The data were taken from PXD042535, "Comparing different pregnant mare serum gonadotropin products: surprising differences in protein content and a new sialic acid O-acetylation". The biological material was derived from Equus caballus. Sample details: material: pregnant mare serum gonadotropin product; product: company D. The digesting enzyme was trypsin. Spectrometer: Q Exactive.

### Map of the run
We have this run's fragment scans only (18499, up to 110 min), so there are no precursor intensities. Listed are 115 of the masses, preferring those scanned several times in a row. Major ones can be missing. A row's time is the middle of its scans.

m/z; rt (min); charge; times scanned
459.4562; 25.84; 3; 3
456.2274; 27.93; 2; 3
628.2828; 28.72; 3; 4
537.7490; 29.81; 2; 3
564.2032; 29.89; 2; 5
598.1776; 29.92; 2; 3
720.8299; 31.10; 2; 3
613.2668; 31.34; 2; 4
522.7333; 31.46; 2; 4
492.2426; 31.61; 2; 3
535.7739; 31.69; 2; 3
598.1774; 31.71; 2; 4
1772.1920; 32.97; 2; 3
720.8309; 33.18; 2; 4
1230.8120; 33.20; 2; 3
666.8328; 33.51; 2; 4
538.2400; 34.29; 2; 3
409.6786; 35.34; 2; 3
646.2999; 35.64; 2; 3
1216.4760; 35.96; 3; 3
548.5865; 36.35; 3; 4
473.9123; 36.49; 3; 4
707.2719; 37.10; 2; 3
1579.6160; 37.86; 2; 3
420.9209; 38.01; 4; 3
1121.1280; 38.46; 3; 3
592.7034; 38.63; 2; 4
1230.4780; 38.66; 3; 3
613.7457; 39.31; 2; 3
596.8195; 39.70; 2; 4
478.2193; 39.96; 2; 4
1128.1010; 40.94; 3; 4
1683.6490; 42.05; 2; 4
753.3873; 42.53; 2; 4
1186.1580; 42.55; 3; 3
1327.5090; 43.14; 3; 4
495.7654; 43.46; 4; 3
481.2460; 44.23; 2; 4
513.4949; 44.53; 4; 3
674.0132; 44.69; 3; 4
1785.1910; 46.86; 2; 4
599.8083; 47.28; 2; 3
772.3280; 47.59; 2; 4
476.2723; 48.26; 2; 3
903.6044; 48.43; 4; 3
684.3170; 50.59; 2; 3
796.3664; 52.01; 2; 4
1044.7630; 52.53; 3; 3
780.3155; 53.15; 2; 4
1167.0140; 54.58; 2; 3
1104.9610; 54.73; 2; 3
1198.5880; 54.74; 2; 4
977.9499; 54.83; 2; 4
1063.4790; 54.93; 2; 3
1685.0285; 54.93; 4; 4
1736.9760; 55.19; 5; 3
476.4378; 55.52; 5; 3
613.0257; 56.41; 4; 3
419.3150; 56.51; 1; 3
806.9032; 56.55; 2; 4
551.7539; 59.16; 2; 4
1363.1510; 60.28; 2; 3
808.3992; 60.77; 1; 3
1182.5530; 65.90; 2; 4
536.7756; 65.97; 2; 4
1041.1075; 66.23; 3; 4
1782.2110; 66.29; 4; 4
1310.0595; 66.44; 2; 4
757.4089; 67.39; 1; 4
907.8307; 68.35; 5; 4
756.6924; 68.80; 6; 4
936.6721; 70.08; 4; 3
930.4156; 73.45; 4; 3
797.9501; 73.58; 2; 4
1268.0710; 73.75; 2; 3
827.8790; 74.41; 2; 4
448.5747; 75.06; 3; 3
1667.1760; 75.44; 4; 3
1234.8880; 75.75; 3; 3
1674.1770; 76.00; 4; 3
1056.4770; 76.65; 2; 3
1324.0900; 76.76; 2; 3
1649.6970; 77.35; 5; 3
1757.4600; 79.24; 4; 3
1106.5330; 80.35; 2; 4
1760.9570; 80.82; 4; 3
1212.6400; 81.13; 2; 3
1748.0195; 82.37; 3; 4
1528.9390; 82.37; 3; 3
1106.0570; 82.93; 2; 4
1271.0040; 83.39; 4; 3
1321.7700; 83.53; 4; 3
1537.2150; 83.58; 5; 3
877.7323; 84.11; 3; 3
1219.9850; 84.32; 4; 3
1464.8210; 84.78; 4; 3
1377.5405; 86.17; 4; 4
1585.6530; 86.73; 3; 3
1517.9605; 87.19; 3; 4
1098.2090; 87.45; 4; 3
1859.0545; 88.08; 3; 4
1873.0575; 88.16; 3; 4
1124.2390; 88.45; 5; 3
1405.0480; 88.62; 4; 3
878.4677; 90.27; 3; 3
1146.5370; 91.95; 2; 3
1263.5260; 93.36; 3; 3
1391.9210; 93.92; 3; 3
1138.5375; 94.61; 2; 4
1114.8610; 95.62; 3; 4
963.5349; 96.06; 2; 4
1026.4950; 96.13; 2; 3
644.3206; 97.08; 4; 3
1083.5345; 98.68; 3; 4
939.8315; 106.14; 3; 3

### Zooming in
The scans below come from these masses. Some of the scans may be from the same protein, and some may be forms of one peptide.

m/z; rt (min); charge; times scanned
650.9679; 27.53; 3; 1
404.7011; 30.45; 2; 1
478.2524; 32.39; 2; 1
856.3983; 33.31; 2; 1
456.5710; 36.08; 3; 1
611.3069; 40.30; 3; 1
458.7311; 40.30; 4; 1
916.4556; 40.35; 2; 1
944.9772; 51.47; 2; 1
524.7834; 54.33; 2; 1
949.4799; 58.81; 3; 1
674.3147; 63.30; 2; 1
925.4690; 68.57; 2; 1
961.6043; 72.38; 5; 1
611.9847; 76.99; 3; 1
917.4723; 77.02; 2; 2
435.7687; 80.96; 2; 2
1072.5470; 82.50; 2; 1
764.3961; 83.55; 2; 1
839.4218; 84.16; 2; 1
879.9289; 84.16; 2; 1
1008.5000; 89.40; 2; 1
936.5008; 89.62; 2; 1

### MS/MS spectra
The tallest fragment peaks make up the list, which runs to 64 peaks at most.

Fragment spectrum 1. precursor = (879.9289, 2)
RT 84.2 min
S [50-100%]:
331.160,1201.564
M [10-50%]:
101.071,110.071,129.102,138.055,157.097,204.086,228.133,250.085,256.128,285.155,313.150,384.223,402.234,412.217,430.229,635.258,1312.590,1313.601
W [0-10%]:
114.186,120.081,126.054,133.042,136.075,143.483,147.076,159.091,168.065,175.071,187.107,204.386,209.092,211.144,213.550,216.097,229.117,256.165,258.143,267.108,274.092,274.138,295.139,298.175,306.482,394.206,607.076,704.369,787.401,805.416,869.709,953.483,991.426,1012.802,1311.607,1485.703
Candidates, best first:
#1 SSVGVQPILNEHTFC(+57.02)A	0.99
Annotated peaks:
m/z 250.09: y2+
m/z 635.26: y5+
m/z 991.43: y8+
m/z 1201.56: y10+
m/z 1485.70: y13+
m/z 175.07: b2+
m/z 274.14: b3+
m/z 331.16: b4+
m/z 430.23: b5+
m/z 1311.61: y11-H2O+
m/z 1312.59: y11-NH3+
m/z 256.13: b3-H2O+
m/z 313.15: b4-H2O+
m/z 412.22: b5-H2O+
m/z 147.08: a2+
m/z 402.23: a5+
m/z 129.10: int. VG-CO
m/z 157.10: int. VG
m/z 187.11: int. SV
m/z 211.14: int. PI
m/z 228.13: int. VQ
m/z 256.17: int. VGV
m/z 267.11: int. EH
m/z 285.16: int. GVQ
m/z 384.22: int. VGVQ
m/z 704.37: int. PILNEH
m/z 101.07: Imm-Q
m/z 110.07: Imm-H
m/z 120.08: Imm-F
m/z 133.04: Imm-C(cam)
m/z 1313.60: y11-NH3+ 13C

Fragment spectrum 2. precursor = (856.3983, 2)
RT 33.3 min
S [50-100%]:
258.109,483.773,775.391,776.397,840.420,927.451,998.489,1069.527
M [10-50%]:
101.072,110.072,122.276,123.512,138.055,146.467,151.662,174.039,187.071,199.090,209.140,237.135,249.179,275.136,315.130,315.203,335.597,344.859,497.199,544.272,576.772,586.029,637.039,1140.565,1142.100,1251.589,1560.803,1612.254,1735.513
Candidates, best first:
#1 GEQEQAAASGPAAGGDAPK	0.99
Annotated peaks:
m/z 315.20: y3+
m/z 544.27: y6+
m/z 840.42: y10+
m/z 927.45: y11+
m/z 998.49: y12+
m/z 1069.53: y13+
m/z 1140.57: y14+
m/z 187.07: b2+
m/z 315.13: b3+
m/z 1251.59: y15-NH3+
m/z 101.07: Imm-Q

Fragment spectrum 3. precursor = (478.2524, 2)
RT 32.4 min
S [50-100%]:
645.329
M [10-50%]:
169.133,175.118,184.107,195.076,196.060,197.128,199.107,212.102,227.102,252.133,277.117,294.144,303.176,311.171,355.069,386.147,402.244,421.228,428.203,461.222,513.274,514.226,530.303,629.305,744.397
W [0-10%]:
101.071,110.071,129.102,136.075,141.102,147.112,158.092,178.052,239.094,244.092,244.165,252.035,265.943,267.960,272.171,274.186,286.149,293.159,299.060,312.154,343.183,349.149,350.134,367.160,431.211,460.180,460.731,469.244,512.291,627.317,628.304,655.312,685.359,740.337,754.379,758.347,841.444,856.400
Candidates, best first:
#1 NPVDQVQR	0.99
Annotated peaks:
m/z 175.12: y1+
m/z 303.18: y2+
m/z 402.24: y3+
m/z 530.30: y4+
m/z 645.33: y5+
m/z 744.40: y6+
m/z 841.44: y7+
m/z 421.23: y7++
m/z 212.10: b2+
m/z 311.17: b3+
m/z 158.09: y1-NH3+
m/z 286.15: y2-NH3+
m/z 512.29: y4-H2O+
m/z 513.27: y4-NH3+
m/z 627.32: y5-H2O+
m/z 628.30: y5-NH3+
m/z 195.08: b2-NH3+
m/z 293.16: b3-H2O+
m/z 294.14: b3-NH3+
m/z 184.11: a2+
m/z 469.24: precursor-H2O++
m/z 169.13: int. PV-CO
m/z 197.13: int. PV
m/z 244.09: int. DQ
m/z 312.15: int. PVD
m/z 101.07: Imm-Q

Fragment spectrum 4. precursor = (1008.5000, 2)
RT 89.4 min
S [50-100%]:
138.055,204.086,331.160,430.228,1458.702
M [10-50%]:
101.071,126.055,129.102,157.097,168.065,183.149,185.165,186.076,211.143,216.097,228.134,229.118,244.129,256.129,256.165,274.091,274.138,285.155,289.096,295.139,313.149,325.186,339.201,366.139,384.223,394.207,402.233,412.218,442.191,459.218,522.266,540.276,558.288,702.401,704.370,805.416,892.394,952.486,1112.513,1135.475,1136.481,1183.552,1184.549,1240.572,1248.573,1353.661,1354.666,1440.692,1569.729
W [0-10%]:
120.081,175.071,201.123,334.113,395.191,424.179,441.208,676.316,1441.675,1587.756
Compared with scan 1, the neutral mass is about 257.14 Da heavier. Shared peaks include scan 1's b2+, b3+, b4+ and b5+. Shifted by that mass: scan 1's y5+ to 892.39 (y8+ here), y8+ to 1248.57 (y11+ here), y10+ to 1458.70 (y13+ here).
Candidates, best first:
#1 SSVGVQPILNEHTFC(+57.02)AGLS	0.90
Annotated peaks:
m/z 892.39: y8+
m/z 1135.48: y10+
m/z 1248.57: y11+
m/z 1458.70: y13+
m/z 175.07: b2+
m/z 274.14: b3+
m/z 331.16: b4+
m/z 430.23: b5+
m/z 558.29: b6+
m/z 201.12: y2-H2O+
m/z 1440.69: y13-H2O+
m/z 1441.68: y13-NH3+
m/z 1569.73: y14-NH3+
m/z 256.13: b3-H2O+
m/z 313.15: b4-H2O+
m/z 412.22: b5-H2O+
m/z 540.28: b6-H2O+
m/z 402.23: a5+
m/z 244.13: int. SVG
m/z 256.17: int. VGV
m/z 285.16: int. GVQ
m/z 289.10: int. C(+57.02)AG
m/z 325.19: int. VQP
m/z 339.20: int. QPI
m/z 384.22: int. VGVQ
m/z 704.37: int. PILNEH
m/z 101.07: Imm-Q
m/z 120.08: Imm-F
m/z 1136.48: y10+ 13C

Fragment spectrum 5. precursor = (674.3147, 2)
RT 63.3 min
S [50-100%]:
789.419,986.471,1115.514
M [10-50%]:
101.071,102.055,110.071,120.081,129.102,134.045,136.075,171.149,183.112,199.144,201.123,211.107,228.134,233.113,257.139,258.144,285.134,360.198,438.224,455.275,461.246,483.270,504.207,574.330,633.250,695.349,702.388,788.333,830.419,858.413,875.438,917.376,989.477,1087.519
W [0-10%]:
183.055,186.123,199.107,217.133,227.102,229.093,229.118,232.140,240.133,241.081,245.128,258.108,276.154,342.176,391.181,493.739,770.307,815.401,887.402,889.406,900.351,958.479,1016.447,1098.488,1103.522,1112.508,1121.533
Candidates, best first:
#1 VVFHPDYQEVD	0.99
Annotated peaks:
m/z 134.05: y1+
m/z 233.11: y2+
m/z 199.14: b2+
m/z 483.27: b4+
m/z 695.35: b6+
m/z 858.41: b7+
m/z 986.47: b8+
m/z 493.74: b8++
m/z 1115.51: b9+
m/z 1098.49: b9-NH3+
m/z 171.15: a2+
m/z 455.28: a4+
m/z 830.42: a7+
m/z 958.48: a8+
m/z 1087.52: a9+
m/z 201.12: int. EV-CO
m/z 211.11: int. EV-H2O
m/z 229.12: int. EV
m/z 257.14: int. FH-CO
m/z 258.11: int. QE
m/z 285.13: int. FH
m/z 504.21: int. PDYQ
m/z 633.25: int. PDYQE
m/z 101.07: Imm-Q
m/z 102.06: Imm-E
m/z 110.07: Imm-H
m/z 120.08: Imm-F
m/z 136.08: Imm-Y

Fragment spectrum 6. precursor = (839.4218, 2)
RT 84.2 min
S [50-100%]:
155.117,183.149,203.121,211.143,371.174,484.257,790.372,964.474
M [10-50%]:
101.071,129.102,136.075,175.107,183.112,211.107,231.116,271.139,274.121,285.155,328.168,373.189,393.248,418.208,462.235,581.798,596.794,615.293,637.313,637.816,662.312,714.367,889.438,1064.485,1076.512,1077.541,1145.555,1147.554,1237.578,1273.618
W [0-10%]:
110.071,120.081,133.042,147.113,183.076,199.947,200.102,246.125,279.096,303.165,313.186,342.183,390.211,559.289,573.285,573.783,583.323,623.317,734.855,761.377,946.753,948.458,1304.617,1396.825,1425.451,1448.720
Candidates, best first:
#1 VMPIC(+57.02)LPSKDYAQVG	0.99
Annotated peaks:
m/z 175.11: y2+
m/z 303.17: y3+
m/z 964.47: y9+
m/z 1077.54: y10+
m/z 1237.58: y11+
m/z 231.12: b2+
m/z 328.17: b3+
m/z 714.37: b6+
m/z 1304.62: b11+
m/z 285.16: y3-H2O+
m/z 203.12: a2+
m/z 313.19: int. PSK
m/z 342.18: int. MPI
m/z 371.17: int. PIC(+57.02)
m/z 462.24: int. YAQV
m/z 484.26: int. PIC(+57.02)L
m/z 662.31: int. PSKDYA
m/z 101.07: Imm-Q
m/z 133.04: Imm-C(cam)
m/z 136.08: Imm-Y

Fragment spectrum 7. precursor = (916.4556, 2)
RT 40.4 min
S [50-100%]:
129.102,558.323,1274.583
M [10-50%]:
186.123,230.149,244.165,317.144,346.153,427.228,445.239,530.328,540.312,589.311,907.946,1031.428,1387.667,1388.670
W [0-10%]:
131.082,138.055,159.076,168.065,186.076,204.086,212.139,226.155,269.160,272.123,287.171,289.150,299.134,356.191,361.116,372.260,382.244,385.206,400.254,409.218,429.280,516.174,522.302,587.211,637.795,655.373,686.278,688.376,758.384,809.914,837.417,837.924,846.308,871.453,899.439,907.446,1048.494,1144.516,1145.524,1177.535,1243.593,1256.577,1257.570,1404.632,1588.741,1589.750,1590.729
Candidates, best first:
#1 ASGTKLPEC(+57.02)EAVC(+57.02)GKPK	0.99
Annotated peaks:
m/z 244.17: y2+
m/z 372.26: y3+
m/z 429.28: y4+
m/z 589.31: y5+
m/z 688.38: y6+
m/z 1048.49: y9+
m/z 1177.54: y10+
m/z 1274.58: y11+
m/z 637.80: y11++
m/z 1387.67: y12+
m/z 758.38: y13++
m/z 837.42: y15++
m/z 159.08: b2+
m/z 317.14: b4+
m/z 445.24: b5+
m/z 558.32: b6+
m/z 655.37: b7+
m/z 1144.52: b11+
m/z 1243.59: b12+
m/z 1588.74: b15+
m/z 129.10: y1-H2O+
m/z 226.16: y2-H2O+
m/z 1256.58: y11-H2O+
m/z 299.13: b4-H2O+
m/z 427.23: b5-H2O+
m/z 540.31: b6-H2O+
m/z 131.08: a2+
m/z 289.15: a4+
m/z 530.33: a6+
m/z 907.45: precursor-H2O++
m/z 907.95: precursor-NH3++
m/z 186.12: int. GK
m/z 212.14: int. TK-H2O
m/z 230.15: int. TK
m/z 269.16: int. GTK-H2O
m/z 287.17: int. GTK
m/z 346.15: int. C(+57.02)GK
m/z 361.12: int. C(+57.02)EA
m/z 400.25: int. GTKL
m/z 516.17: int. PEC(+57.02)E
m/z 587.21: int. PEC(+57.02)EA
m/z 686.28: int. PEC(+57.02)EAV
m/z 837.92: y15++ 13C
m/z 1388.67: y12+ 13C

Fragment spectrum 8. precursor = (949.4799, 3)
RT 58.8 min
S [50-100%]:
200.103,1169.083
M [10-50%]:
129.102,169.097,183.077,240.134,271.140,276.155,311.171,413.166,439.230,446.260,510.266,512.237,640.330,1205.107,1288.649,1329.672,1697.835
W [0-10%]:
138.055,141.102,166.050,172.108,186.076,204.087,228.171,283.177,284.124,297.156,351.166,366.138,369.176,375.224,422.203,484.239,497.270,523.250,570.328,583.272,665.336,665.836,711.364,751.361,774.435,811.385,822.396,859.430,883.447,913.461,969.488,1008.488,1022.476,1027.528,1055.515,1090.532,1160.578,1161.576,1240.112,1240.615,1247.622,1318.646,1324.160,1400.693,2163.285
Candidates, best first:
#1 AQAPAAPADEVKPAEAPAANSDQTVAVKE	0.99
Annotated peaks:
m/z 276.16: y2+
m/z 375.22: y3+
m/z 446.26: y4+
m/z 774.44: y7+
m/z 1090.53: y10+
m/z 1161.58: y11+
m/z 1329.67: y13+
m/z 665.34: y13++
m/z 1400.69: y14+
m/z 1697.84: y17+
m/z 913.46: y18++
m/z 1027.53: y20++
m/z 1169.08: y23++
m/z 1240.11: y25++
m/z 1288.65: y26++
m/z 859.43: y26+++
m/z 1324.16: y27++
m/z 200.10: b2+
m/z 271.14: b3+
m/z 439.23: b5+
m/z 510.27: b6+
m/z 1160.58: y23-NH3++
m/z 183.08: b2-NH3+
m/z 351.17: b4-NH3+
m/z 422.20: b5-NH3+
m/z 172.11: a2+
m/z 141.10: int. AP-CO
m/z 169.10: int. AP
m/z 228.17: int. VK
m/z 240.13: int. APA
m/z 284.12: int. PAD
m/z 297.16: int. QAP
m/z 311.17: int. APAA
m/z 369.18: int. PAEA
m/z 413.17: int. PADE
m/z 512.24: int. PADEV
m/z 523.25: int. PAAPAD
m/z 640.33: int. PADEVK
m/z 665.84: y13++ 13C
m/z 1240.62: y25++ 13C

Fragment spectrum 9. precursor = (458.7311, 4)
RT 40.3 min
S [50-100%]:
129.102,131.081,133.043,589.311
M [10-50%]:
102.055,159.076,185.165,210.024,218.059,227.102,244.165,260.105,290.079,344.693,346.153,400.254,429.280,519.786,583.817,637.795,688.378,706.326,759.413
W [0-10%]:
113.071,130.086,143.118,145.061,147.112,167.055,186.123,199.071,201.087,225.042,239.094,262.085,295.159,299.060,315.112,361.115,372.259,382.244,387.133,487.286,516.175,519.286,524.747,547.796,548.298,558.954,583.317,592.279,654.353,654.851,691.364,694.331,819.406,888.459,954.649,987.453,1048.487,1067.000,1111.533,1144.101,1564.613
Same neutral mass as scan 7, in a different charge state and at about the same time. Recurring here: scan 7's b2+, y2+, y3+, y4+, y5+, y6+, y9+ and y11++.
Candidates, best first:
#1 ASGTKLPEC(+57.02)EAVC(+57.02)GKPK	0.99
Annotated peaks:
m/z 147.11: y1+
m/z 244.17: y2+
m/z 372.26: y3+
m/z 429.28: y4+
m/z 589.31: y5+
m/z 295.16: y5++
m/z 688.38: y6+
m/z 344.69: y6++
m/z 759.41: y7+
m/z 888.46: y8+
m/z 1048.49: y9+
m/z 524.75: y9++
m/z 637.80: y11++
m/z 694.33: y12++
m/z 159.08: b2+
m/z 129.10: y1-H2O+
m/z 130.09: y1-NH3+
m/z 131.08: a2+
m/z 346.15: int. C(+57.02)GK
m/z 361.12: int. C(+57.02)EA
m/z 387.13: int. PEC(+57.02)
m/z 400.25: int. GTKL
m/z 516.18: int. PEC(+57.02)E
m/z 102.06: Imm-E
m/z 133.04: Imm-C(cam)

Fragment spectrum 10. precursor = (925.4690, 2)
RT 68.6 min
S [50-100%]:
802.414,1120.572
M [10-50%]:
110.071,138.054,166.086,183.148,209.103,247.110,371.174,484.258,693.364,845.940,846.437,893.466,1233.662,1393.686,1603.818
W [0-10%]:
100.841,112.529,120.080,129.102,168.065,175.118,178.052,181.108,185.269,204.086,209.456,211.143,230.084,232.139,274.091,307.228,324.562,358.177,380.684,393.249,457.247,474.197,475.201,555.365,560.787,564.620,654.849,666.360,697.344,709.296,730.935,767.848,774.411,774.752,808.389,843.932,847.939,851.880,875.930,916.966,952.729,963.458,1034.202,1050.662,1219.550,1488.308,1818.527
Candidates, best first:
#1 VM(+15.99)PIC(+57.02)LPSKDYAQVGR	0.99
Annotated peaks:
m/z 175.12: y1+
m/z 232.14: y2+
m/z 693.36: y6+
m/z 808.39: y7+
m/z 1120.57: y10+
m/z 560.79: y10++
m/z 1233.66: y11+
m/z 1393.69: y12+
m/z 697.34: y12++
m/z 1603.82: y14+
m/z 802.41: y14++
m/z 875.93: y15++
m/z 247.11: b2+
m/z 457.25: b4+
m/z 843.93: y15-CH4SO++
m/z 393.25: b4-CH4SO+
m/z 666.36: b6-CH4SO+
m/z 893.47: precursor-CH4SO++
m/z 183.15: int. PI-CO
m/z 211.14: int. PI
m/z 358.18: int. M(+15.99)PI
m/z 371.17: int. PIC(+57.02)
m/z 484.26: int. PIC(+57.02)L

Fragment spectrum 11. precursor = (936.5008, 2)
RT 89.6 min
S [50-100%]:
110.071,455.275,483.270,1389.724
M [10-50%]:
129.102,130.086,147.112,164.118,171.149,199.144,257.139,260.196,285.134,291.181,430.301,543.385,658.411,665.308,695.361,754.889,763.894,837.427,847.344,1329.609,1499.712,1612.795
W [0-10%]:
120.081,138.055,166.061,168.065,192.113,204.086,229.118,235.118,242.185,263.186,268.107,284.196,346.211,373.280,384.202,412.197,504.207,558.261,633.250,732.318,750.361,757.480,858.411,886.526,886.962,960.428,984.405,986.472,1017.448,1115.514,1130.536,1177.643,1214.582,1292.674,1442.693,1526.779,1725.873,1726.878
Relative to scan 5, this peptide measures about 524.37 Da heavier. Shared peaks include scan 5's b2+, b4+, b7+, b8+ and b9+. Moved by the same mass: that scan's y1+ to 658.41 (y6+ here), y2+ to 757.48 (y7+ here).
Candidates, best first:
#1 VVFHPDYQEVDIGLIK	0.99
Annotated peaks:
m/z 147.11: y1+
m/z 260.20: y2+
m/z 373.28: y3+
m/z 430.30: y4+
m/z 543.39: y5+
m/z 658.41: y6+
m/z 757.48: y7+
m/z 886.53: y8+
m/z 1177.64: y10+
m/z 1292.67: y11+
m/z 1389.72: y12+
m/z 1526.78: y13+
m/z 763.89: y13++
m/z 837.43: y14++
m/z 886.96: y15++
m/z 199.14: b2+
m/z 346.21: b3+
m/z 483.27: b4+
m/z 858.41: b7+
m/z 986.47: b8+
m/z 1115.51: b9+
m/z 558.26: b9++
m/z 1214.58: b10+
m/z 1329.61: b11+
m/z 665.31: b11++
m/z 1442.69: b12+
m/z 1499.71: b13+
m/z 750.36: b13++
m/z 1612.80: b14+
m/z 1725.87: b15+
m/z 129.10: y1-H2O+
m/z 130.09: y1-NH3+
m/z 242.19: y2-H2O+
m/z 754.89: y13-H2O++
m/z 171.15: a2+
m/z 455.28: a4+
m/z 229.12: int. EV
m/z 235.12: int. HP
m/z 257.14: int. FH-CO
m/z 284.20: int. IGL
m/z 285.13: int. FH
m/z 384.20: int. VFH
m/z 504.21: int. PDYQ
m/z 633.25: int. PDYQE
m/z 732.32: int. PDYQEV
m/z 110.07: Imm-H
m/z 120.08: Imm-F
m/z 1726.88: b15+ 13C

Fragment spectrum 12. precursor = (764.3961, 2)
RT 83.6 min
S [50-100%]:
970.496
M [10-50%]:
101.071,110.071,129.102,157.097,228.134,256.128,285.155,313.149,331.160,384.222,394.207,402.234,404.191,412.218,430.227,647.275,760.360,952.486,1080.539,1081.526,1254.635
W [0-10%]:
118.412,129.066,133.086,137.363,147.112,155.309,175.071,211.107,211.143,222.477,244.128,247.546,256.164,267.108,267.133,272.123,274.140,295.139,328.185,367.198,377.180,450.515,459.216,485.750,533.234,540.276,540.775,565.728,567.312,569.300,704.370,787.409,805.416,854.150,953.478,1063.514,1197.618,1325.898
Compared with scan 1, this peptide measures about 231.07 Da lighter. Shared peaks include that scan's b2+, b3+, b4+ and b5+. Moved by the same mass: scan 1's y5+ to 404.19 (y3+ here), y8+ to 760.36 (y6+ here), y10+ to 970.50 (y8+ here), y13+ to 1254.64 (y11+ here).
Candidates, best first:
#1 SSVGVQPILNEHTF	0.99
Annotated peaks:
m/z 267.13: y2+
m/z 404.19: y3+
m/z 533.23: y4+
m/z 647.28: y5+
m/z 760.36: y6+
m/z 970.50: y8+
m/z 485.75: y8++
m/z 1197.62: y10+
m/z 1254.64: y11+
m/z 175.07: b2+
m/z 274.14: b3+
m/z 331.16: b4+
m/z 430.23: b5+
m/z 952.49: y8-H2O+
m/z 953.48: y8-NH3+
m/z 1080.54: y9-H2O+
m/z 1081.53: y9-NH3+
m/z 540.78: y9-H2O++
m/z 256.13: b3-H2O+
m/z 313.15: b4-H2O+
m/z 412.22: b5-H2O+
m/z 540.28: b6-H2O+
m/z 402.23: a5+
m/z 129.10: int. VG-CO
m/z 157.10: int. VG
m/z 211.14: int. PI
m/z 228.13: int. VQ
m/z 244.13: int. SVG
m/z 256.16: int. VGV
m/z 267.11: int. EH
m/z 285.16: int. GVQ
m/z 384.22: int. VGVQ
m/z 567.31: int. PILNE
m/z 704.37: int. PILNEH
m/z 101.07: Imm-Q
m/z 110.07: Imm-H

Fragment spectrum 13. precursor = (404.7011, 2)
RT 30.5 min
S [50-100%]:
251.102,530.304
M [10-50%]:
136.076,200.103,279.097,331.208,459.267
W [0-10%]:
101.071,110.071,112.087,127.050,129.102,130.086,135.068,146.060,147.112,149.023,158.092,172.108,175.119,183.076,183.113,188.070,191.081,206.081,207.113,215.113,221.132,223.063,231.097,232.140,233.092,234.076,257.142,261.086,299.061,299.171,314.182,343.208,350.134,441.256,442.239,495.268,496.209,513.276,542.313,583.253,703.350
Candidates, best first:
#1 DYAQVGR	0.99
Annotated peaks:
m/z 175.12: y1+
m/z 232.14: y2+
m/z 331.21: y3+
m/z 459.27: y4+
m/z 530.30: y5+
m/z 279.10: b2+
m/z 350.13: b3+
m/z 158.09: y1-NH3+
m/z 215.11: y2-NH3+
m/z 314.18: y3-NH3+
m/z 441.26: y4-H2O+
m/z 442.24: y4-NH3+
m/z 513.28: y5-NH3+
m/z 257.14: y5-NH3++
m/z 261.09: b2-H2O+
m/z 251.10: a2+
m/z 172.11: int. AQ-CO
m/z 200.10: int. AQ
m/z 299.17: int. AQV
m/z 101.07: Imm-Q
m/z 112.09: Imm-R-NH3
m/z 136.08: Imm-Y

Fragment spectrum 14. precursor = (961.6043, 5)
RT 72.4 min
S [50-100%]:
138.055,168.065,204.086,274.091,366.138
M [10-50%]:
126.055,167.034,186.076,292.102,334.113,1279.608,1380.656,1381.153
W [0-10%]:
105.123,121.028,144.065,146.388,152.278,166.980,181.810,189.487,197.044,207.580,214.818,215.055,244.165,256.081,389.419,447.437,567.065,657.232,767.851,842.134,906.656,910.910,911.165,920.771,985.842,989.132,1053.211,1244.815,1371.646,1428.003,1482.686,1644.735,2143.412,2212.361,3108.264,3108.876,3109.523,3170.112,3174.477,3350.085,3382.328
Candidates, best first: not identified

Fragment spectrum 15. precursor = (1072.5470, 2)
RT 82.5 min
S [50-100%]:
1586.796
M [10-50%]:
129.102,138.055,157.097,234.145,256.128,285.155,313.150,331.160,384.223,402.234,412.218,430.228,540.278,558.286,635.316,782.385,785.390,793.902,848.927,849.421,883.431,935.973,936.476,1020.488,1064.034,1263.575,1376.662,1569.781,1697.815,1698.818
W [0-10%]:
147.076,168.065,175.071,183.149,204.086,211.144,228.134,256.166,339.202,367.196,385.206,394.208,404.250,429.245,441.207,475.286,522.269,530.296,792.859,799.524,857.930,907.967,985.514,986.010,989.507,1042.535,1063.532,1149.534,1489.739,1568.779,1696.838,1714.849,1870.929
Relative to scan 4, the neutral mass is about 128.09 Da heavier. Shared peaks include scan 4's b2+, b4+, b5+ and b6+. Shifted by that mass: scan 4's y8+ to 1020.49 (y9+ here), y10+ to 1263.58 (y11+ here), y11+ to 1376.66 (y12+ here), y13+ to 1586.80 (y14+ here).
Candidates, best first:
#1 SSVGVQPILNEHTFC(+57.02)AGLSK	0.99
Annotated peaks:
m/z 234.15: y2+
m/z 404.25: y4+
m/z 475.29: y5+
m/z 635.32: y6+
m/z 782.39: y7+
m/z 883.43: y8+
m/z 1020.49: y9+
m/z 1149.53: y10+
m/z 1263.58: y11+
m/z 1376.66: y12+
m/z 1489.74: y13+
m/z 1586.80: y14+
m/z 793.90: y14++
m/z 1714.85: y15+
m/z 857.93: y15++
m/z 1870.93: y17+
m/z 935.97: y17++
m/z 985.51: y18++
m/z 175.07: b2+
m/z 331.16: b4+
m/z 430.23: b5+
m/z 558.29: b6+
m/z 129.10: y1-H2O+
m/z 1568.78: y14-H2O+
m/z 1569.78: y14-NH3+
m/z 785.39: y14-NH3++
m/z 1696.84: y15-H2O+
m/z 1697.82: y15-NH3+
m/z 848.93: y15-H2O++
m/z 849.42: y15-NH3++
m/z 256.13: b3-H2O+
m/z 313.15: b4-H2O+
m/z 412.22: b5-H2O+
m/z 540.28: b6-H2O+
m/z 147.08: a2+
m/z 402.23: a5+
m/z 530.30: a6+
m/z 1063.53: precursor-H2O++
m/z 1064.03: precursor-NH3++
m/z 157.10: int. VG
m/z 183.15: int. PI-CO
m/z 211.14: int. PI
m/z 228.13: int. VQ
m/z 256.17: int. VGV
m/z 285.16: int. GVQ
m/z 339.20: int. QPI
m/z 384.22: int. VGVQ
m/z 936.48: y17++ 13C
m/z 986.01: y18++ 13C
m/z 1698.82: y15-NH3+ 13C

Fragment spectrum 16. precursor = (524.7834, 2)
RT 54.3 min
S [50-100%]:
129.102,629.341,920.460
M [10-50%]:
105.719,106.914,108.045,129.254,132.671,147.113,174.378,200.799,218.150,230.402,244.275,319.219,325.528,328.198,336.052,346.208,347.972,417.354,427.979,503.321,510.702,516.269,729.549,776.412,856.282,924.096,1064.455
Candidates, best first:
#1 KGSFPWQAK	0.99
Annotated peaks:
m/z 147.11: y1+
m/z 218.15: y2+
m/z 346.21: y3+
m/z 629.34: y5+
m/z 776.41: y6+
m/z 920.46: y8+
m/z 129.10: y1-H2O+
m/z 328.20: y3-H2O+
m/z 516.27: precursor-NH3++

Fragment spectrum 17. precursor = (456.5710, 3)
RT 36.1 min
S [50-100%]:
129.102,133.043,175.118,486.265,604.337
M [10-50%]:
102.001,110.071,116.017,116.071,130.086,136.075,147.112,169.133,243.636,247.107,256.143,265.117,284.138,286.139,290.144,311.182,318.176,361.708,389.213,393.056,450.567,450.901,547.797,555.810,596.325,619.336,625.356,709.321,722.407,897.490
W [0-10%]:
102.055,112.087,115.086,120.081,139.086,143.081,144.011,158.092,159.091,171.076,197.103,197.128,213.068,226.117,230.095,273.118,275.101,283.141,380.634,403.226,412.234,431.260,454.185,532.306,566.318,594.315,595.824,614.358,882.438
Candidates, best first:
#1 C(+57.02)PGRPWKPVDR	0.99
Annotated peaks:
m/z 175.12: y1+
m/z 290.14: y2+
m/z 389.21: y3+
m/z 486.27: y4+
m/z 243.64: y4++
m/z 614.36: y5+
m/z 897.49: y7+
m/z 555.81: y9++
m/z 604.34: y10++
m/z 403.23: y10+++
m/z 882.44: b7+
m/z 158.09: y1-NH3+
m/z 273.12: y2-NH3+
m/z 595.82: y10-NH3++
m/z 454.19: b4-NH3+
m/z 133.04: a1+
m/z 230.10: a2+
m/z 450.57: precursor-H2O+++
m/z 169.13: int. PV-CO
m/z 197.13: int. PV
m/z 256.14: int. PW-CO
m/z 284.14: int. PW
m/z 311.18: int. PGR
m/z 412.23: int. PWK
m/z 594.32: int. PGRPW
m/z 722.41: int. PGRPWK
m/z 112.09: Imm-R-NH3
m/z 159.09: Imm-W
m/z 450.90: precursor-H2O+++ 13C
m/z 596.33: y10-NH3++ 13C

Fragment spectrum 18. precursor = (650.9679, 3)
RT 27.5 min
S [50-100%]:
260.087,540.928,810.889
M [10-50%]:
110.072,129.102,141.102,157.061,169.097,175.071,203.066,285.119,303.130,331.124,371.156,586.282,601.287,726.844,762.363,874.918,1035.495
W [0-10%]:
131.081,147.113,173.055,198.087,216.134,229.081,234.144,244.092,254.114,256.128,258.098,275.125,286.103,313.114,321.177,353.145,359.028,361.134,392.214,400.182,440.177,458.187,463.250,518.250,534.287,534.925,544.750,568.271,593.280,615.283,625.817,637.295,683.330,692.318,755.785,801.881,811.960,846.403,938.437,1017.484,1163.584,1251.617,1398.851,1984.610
Candidates, best first:
#1 SDGAPASDSKPSSTEAAASSK	0.99
Annotated peaks:
m/z 147.11: y1+
m/z 234.14: y2+
m/z 321.18: y3+
m/z 392.21: y4+
m/z 463.25: y5+
m/z 534.29: y6+
m/z 938.44: y10+
m/z 1035.50: y11+
m/z 518.25: y11++
m/z 1163.58: y12+
m/z 625.82: y13++
m/z 683.33: y14++
m/z 726.84: y15++
m/z 762.36: y16++
m/z 810.89: y17++
m/z 846.40: y18++
m/z 874.92: y19++
m/z 203.07: b2+
m/z 260.09: b3+
m/z 331.12: b4+
m/z 129.10: y1-H2O+
m/z 216.13: y2-H2O+
m/z 1017.48: y11-H2O+
m/z 801.88: y17-H2O++
m/z 313.11: b4-H2O+
m/z 175.07: a2+
m/z 303.13: a4+
m/z 141.10: int. AP-CO
m/z 169.10: int. AP
m/z 173.06: int. DG
m/z 244.09: int. DGA
m/z 256.13: int. PAS
m/z 361.13: int. ASDS
m/z 371.16: int. PASD
m/z 458.19: int. PASDS
m/z 586.28: int. PASDSK

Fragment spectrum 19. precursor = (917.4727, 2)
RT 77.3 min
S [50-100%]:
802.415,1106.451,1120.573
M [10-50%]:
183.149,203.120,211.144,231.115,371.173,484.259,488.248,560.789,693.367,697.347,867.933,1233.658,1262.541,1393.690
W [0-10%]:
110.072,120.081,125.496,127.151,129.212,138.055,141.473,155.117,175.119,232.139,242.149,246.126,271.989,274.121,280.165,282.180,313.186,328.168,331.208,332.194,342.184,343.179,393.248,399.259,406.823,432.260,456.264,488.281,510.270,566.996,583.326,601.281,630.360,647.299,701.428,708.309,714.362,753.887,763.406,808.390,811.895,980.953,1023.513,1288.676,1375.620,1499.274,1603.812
Relative to scan 10, this peptide measures about 15.99 Da lighter. Recurring here: scan 10's y7+, y10+, y10++, y11+, y12+, y12++, y14+ and y14++. Shifted by that mass, divided by the ion's charge: scan 10's b2+ to 231.12, y15++ to 867.93.
Candidates, best first:
#1 VMPIC(+57.02)LPSKDYAQVGR	0.99
Annotated peaks:
m/z 175.12: y1+
m/z 232.14: y2+
m/z 331.21: y3+
m/z 693.37: y6+
m/z 808.39: y7+
m/z 1023.51: y9+
m/z 1120.57: y10+
m/z 560.79: y10++
m/z 1233.66: y11+
m/z 1393.69: y12+
m/z 697.35: y12++
m/z 753.89: y13++
m/z 1603.81: y14+
m/z 802.42: y14++
m/z 867.93: y15++
m/z 231.12: b2+
m/z 328.17: b3+
m/z 601.28: b5+
m/z 714.36: b6+
m/z 203.12: a2+
m/z 183.15: int. PI-CO
m/z 211.14: int. PI
m/z 246.13: int. IC(+57.02)-CO
m/z 274.12: int. IC(+57.02)
m/z 313.19: int. PSK
m/z 342.18: int. MPI
m/z 371.17: int. PIC(+57.02)
m/z 484.26: int. PIC(+57.02)L

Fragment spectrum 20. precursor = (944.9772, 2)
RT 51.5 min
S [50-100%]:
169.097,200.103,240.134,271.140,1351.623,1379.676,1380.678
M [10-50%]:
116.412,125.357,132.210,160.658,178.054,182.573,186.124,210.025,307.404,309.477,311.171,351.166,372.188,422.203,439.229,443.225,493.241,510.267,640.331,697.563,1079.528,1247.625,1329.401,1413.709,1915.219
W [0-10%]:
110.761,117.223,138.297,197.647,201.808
Compared with scan 8, this peptide measures about 957.48 Da lighter. Shared peaks include scan 8's b2+, b3+, b5+ and b6+. Moved by the same mass: that scan's y13+ to 372.19 (y4+ here), y14+ to 443.23 (y5+ here).
Candidates, best first:
#1 AQAPAAPADEVKPAEAPAAN	0.90
Annotated peaks:
m/z 372.19: y4+
m/z 443.23: y5+
m/z 1379.68: y14+
m/z 200.10: b2+
m/z 271.14: b3+
m/z 439.23: b5+
m/z 510.27: b6+
m/z 1079.53: y11-NH3+
m/z 351.17: b4-NH3+
m/z 422.20: b5-NH3+
m/z 493.24: b6-NH3+
m/z 169.10: int. AP
m/z 240.13: int. APA
m/z 311.17: int. APAA
m/z 640.33: int. PADEVK
m/z 1380.68: y14+ 13C

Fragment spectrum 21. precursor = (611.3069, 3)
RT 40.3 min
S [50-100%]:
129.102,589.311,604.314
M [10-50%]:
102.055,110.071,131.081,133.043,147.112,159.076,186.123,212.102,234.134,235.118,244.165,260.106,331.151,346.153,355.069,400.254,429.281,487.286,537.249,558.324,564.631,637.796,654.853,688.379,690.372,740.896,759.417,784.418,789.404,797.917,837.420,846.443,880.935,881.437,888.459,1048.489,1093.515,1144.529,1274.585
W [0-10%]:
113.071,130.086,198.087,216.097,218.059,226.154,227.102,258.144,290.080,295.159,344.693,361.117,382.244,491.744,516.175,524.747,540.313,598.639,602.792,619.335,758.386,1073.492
Same neutral mass as scan 7, at another charge and at about the same time. Recurring here: that scan's y4+, y5+, y6+, y9+, y11+, y11++, y13++ and y15++.
Candidates, best first:
#1 ASGTKLPEC(+57.02)EAVC(+57.02)GKPK	0.99
Annotated peaks:
m/z 147.11: y1+
m/z 244.17: y2+
m/z 429.28: y4+
m/z 589.31: y5+
m/z 295.16: y5++
m/z 688.38: y6+
m/z 344.69: y6++
m/z 759.42: y7+
m/z 888.46: y8+
m/z 1048.49: y9+
m/z 524.75: y9++
m/z 1274.59: y11+
m/z 637.80: y11++
m/z 758.39: y13++
m/z 837.42: y15++
m/z 880.94: y16++
m/z 159.08: b2+
m/z 216.10: b3+
m/z 558.32: b6+
m/z 784.42: b8+
m/z 1073.49: b10+
m/z 537.25: b10++
m/z 1144.53: b11+
m/z 129.10: y1-H2O+
m/z 130.09: y1-NH3+
m/z 226.15: y2-H2O+
m/z 198.09: b3-H2O+
m/z 540.31: b6-H2O+
m/z 131.08: a2+
m/z 346.15: int. C(+57.02)GK
m/z 361.12: int. C(+57.02)EA
m/z 400.25: int. GTKL
m/z 516.18: int. PEC(+57.02)E
m/z 102.06: Imm-E
m/z 133.04: Imm-C(cam)
m/z 881.44: y16++ 13C

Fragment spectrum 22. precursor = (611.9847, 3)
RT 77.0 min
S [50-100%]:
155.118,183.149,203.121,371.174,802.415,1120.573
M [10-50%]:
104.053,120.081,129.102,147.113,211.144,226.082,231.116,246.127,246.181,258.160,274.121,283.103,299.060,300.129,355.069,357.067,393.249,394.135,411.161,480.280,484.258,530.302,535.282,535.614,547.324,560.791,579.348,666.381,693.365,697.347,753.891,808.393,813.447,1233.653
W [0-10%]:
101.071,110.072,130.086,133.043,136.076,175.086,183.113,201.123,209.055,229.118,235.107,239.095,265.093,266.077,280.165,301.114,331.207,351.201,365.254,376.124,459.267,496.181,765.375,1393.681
Same neutral mass as scan 19, in a different charge state and at about the same time. Recurring here: that scan's y7+, y10+, y10++, y11+, y12+, y12++, y13++ and y14++.
Candidates, best first:
#1 VMPIC(+57.02)LPSKDYAQVGR	0.99
Annotated peaks:
m/z 331.21: y3+
m/z 459.27: y4+
m/z 530.30: y5+
m/z 693.37: y6+
m/z 808.39: y7+
m/z 1120.57: y10+
m/z 560.79: y10++
m/z 1233.65: y11+
m/z 1393.68: y12+
m/z 697.35: y12++
m/z 753.89: y13++
m/z 802.42: y14++
m/z 535.28: y14+++
m/z 231.12: b2+
m/z 203.12: a2+
m/z 371.17: int. PIC(+57.02)
m/z 484.26: int. PIC(+57.02)L
m/z 101.07: Imm-Q
m/z 104.05: Imm-M
m/z 133.04: Imm-C(cam)
m/z 136.08: Imm-Y
m/z 535.61: y14+++ 13C

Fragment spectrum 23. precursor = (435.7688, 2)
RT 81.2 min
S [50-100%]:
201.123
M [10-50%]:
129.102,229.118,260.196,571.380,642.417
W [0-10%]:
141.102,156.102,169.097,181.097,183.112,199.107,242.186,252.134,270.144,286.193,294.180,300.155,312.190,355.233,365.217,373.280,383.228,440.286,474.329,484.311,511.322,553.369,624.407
Candidates, best first:
#1 DIAPTLKL	0.99
Annotated peaks:
m/z 260.20: y2+
m/z 373.28: y3+
m/z 474.33: y4+
m/z 571.38: y5+
m/z 286.19: y5++
m/z 642.42: y6+
m/z 229.12: b2+
m/z 300.16: b3+
m/z 242.19: y2-H2O+
m/z 553.37: y5-H2O+
m/z 624.41: y6-H2O+
m/z 201.12: a2+
m/z 141.10: int. AP-CO
m/z 169.10: int. AP
m/z 181.10: int. PT-H2O
m/z 199.11: int. PT
m/z 252.13: int. APT-H2O
m/z 270.14: int. APT
m/z 294.18: int. PTL-H2O
m/z 312.19: int. PTL
m/z 383.23: int. IAPT
m/z 440.29: int. PTLK

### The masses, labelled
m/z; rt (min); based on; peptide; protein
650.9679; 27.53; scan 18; SDGAPASDSKPSSTEAAASSK; BASP1
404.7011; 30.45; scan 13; DYAQVGR; Haptoglobin (F6XWM5)
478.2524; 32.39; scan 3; NPVDQVQR; Haptoglobin (F6XWM5)
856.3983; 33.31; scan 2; GEQEQAAASGPAAGGDAPK; BASP1
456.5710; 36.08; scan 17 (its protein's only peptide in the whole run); C(+57.02)PGRPWKPVDR; KNG1 (rests on one peptide)
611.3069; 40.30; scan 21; ASGTKLPEC(+57.02)EAVC(+57.02)GKPK; Haptoglobin (F6XWM5)
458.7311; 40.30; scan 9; ASGTKLPEC(+57.02)EAVC(+57.02)GKPK; Haptoglobin (F6XWM5)
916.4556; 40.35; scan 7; ASGTKLPEC(+57.02)EAVC(+57.02)GKPK; Haptoglobin (F6XWM5)
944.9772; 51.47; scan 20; AQAPAAPADEVKPAEAPAAN; BASP1
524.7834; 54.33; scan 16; KGSFPWQAK; Haptoglobin (F6XWM5)
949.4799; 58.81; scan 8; AQAPAAPADEVKPAEAPAANSDQTVAVKE; BASP1
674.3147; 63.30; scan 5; VVFHPDYQEVD; Haptoglobin (F6XWM5)
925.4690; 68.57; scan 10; VM(+15.99)PIC(+57.02)LPSKDYAQVGR; Haptoglobin (F6XWM5)
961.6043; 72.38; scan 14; unknown; -
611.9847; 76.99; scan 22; VMPIC(+57.02)LPSKDYAQVGR; Haptoglobin (F6XWM5)
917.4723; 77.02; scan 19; VMPIC(+57.02)LPSKDYAQVGR; Haptoglobin (F6XWM5)
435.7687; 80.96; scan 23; DIAPTLKL; Haptoglobin (F6XWM5)
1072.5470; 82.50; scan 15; SSVGVQPILNEHTFC(+57.02)AGLSK; Haptoglobin (F6XWM5)
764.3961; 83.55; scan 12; SSVGVQPILNEHTF; Haptoglobin (F6XWM5)
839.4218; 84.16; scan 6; VMPIC(+57.02)LPSKDYAQVG; Haptoglobin (F6XWM5)
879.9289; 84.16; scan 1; SSVGVQPILNEHTFC(+57.02)A; Haptoglobin (F6XWM5)
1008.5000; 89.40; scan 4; SSVGVQPILNEHTFC(+57.02)AGLS; Haptoglobin (F6XWM5)
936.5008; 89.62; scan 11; VVFHPDYQEVDIGLIK; Haptoglobin (F6XWM5)

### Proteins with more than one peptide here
- Scans 1, 3, 4, 5, 6, 7, 9, 10, 11, 12, 13, 15, 16, 19, 21, 22 and 23: 13 peptides of Haptoglobin (LOC100067869, F6XWM5). These scans cover residues 97-121, 130-138, 176-183, 196-211, 222-237 and 286-305 of its 366 residues.
- Scans 2, 8, 18 and 20: 4 peptides of Brain abundant membrane attached signal protein 1 (BASP1, A0A5F5PF14). These scans cover residues 111-129, 170-190 and 205-233 of its 233 residues.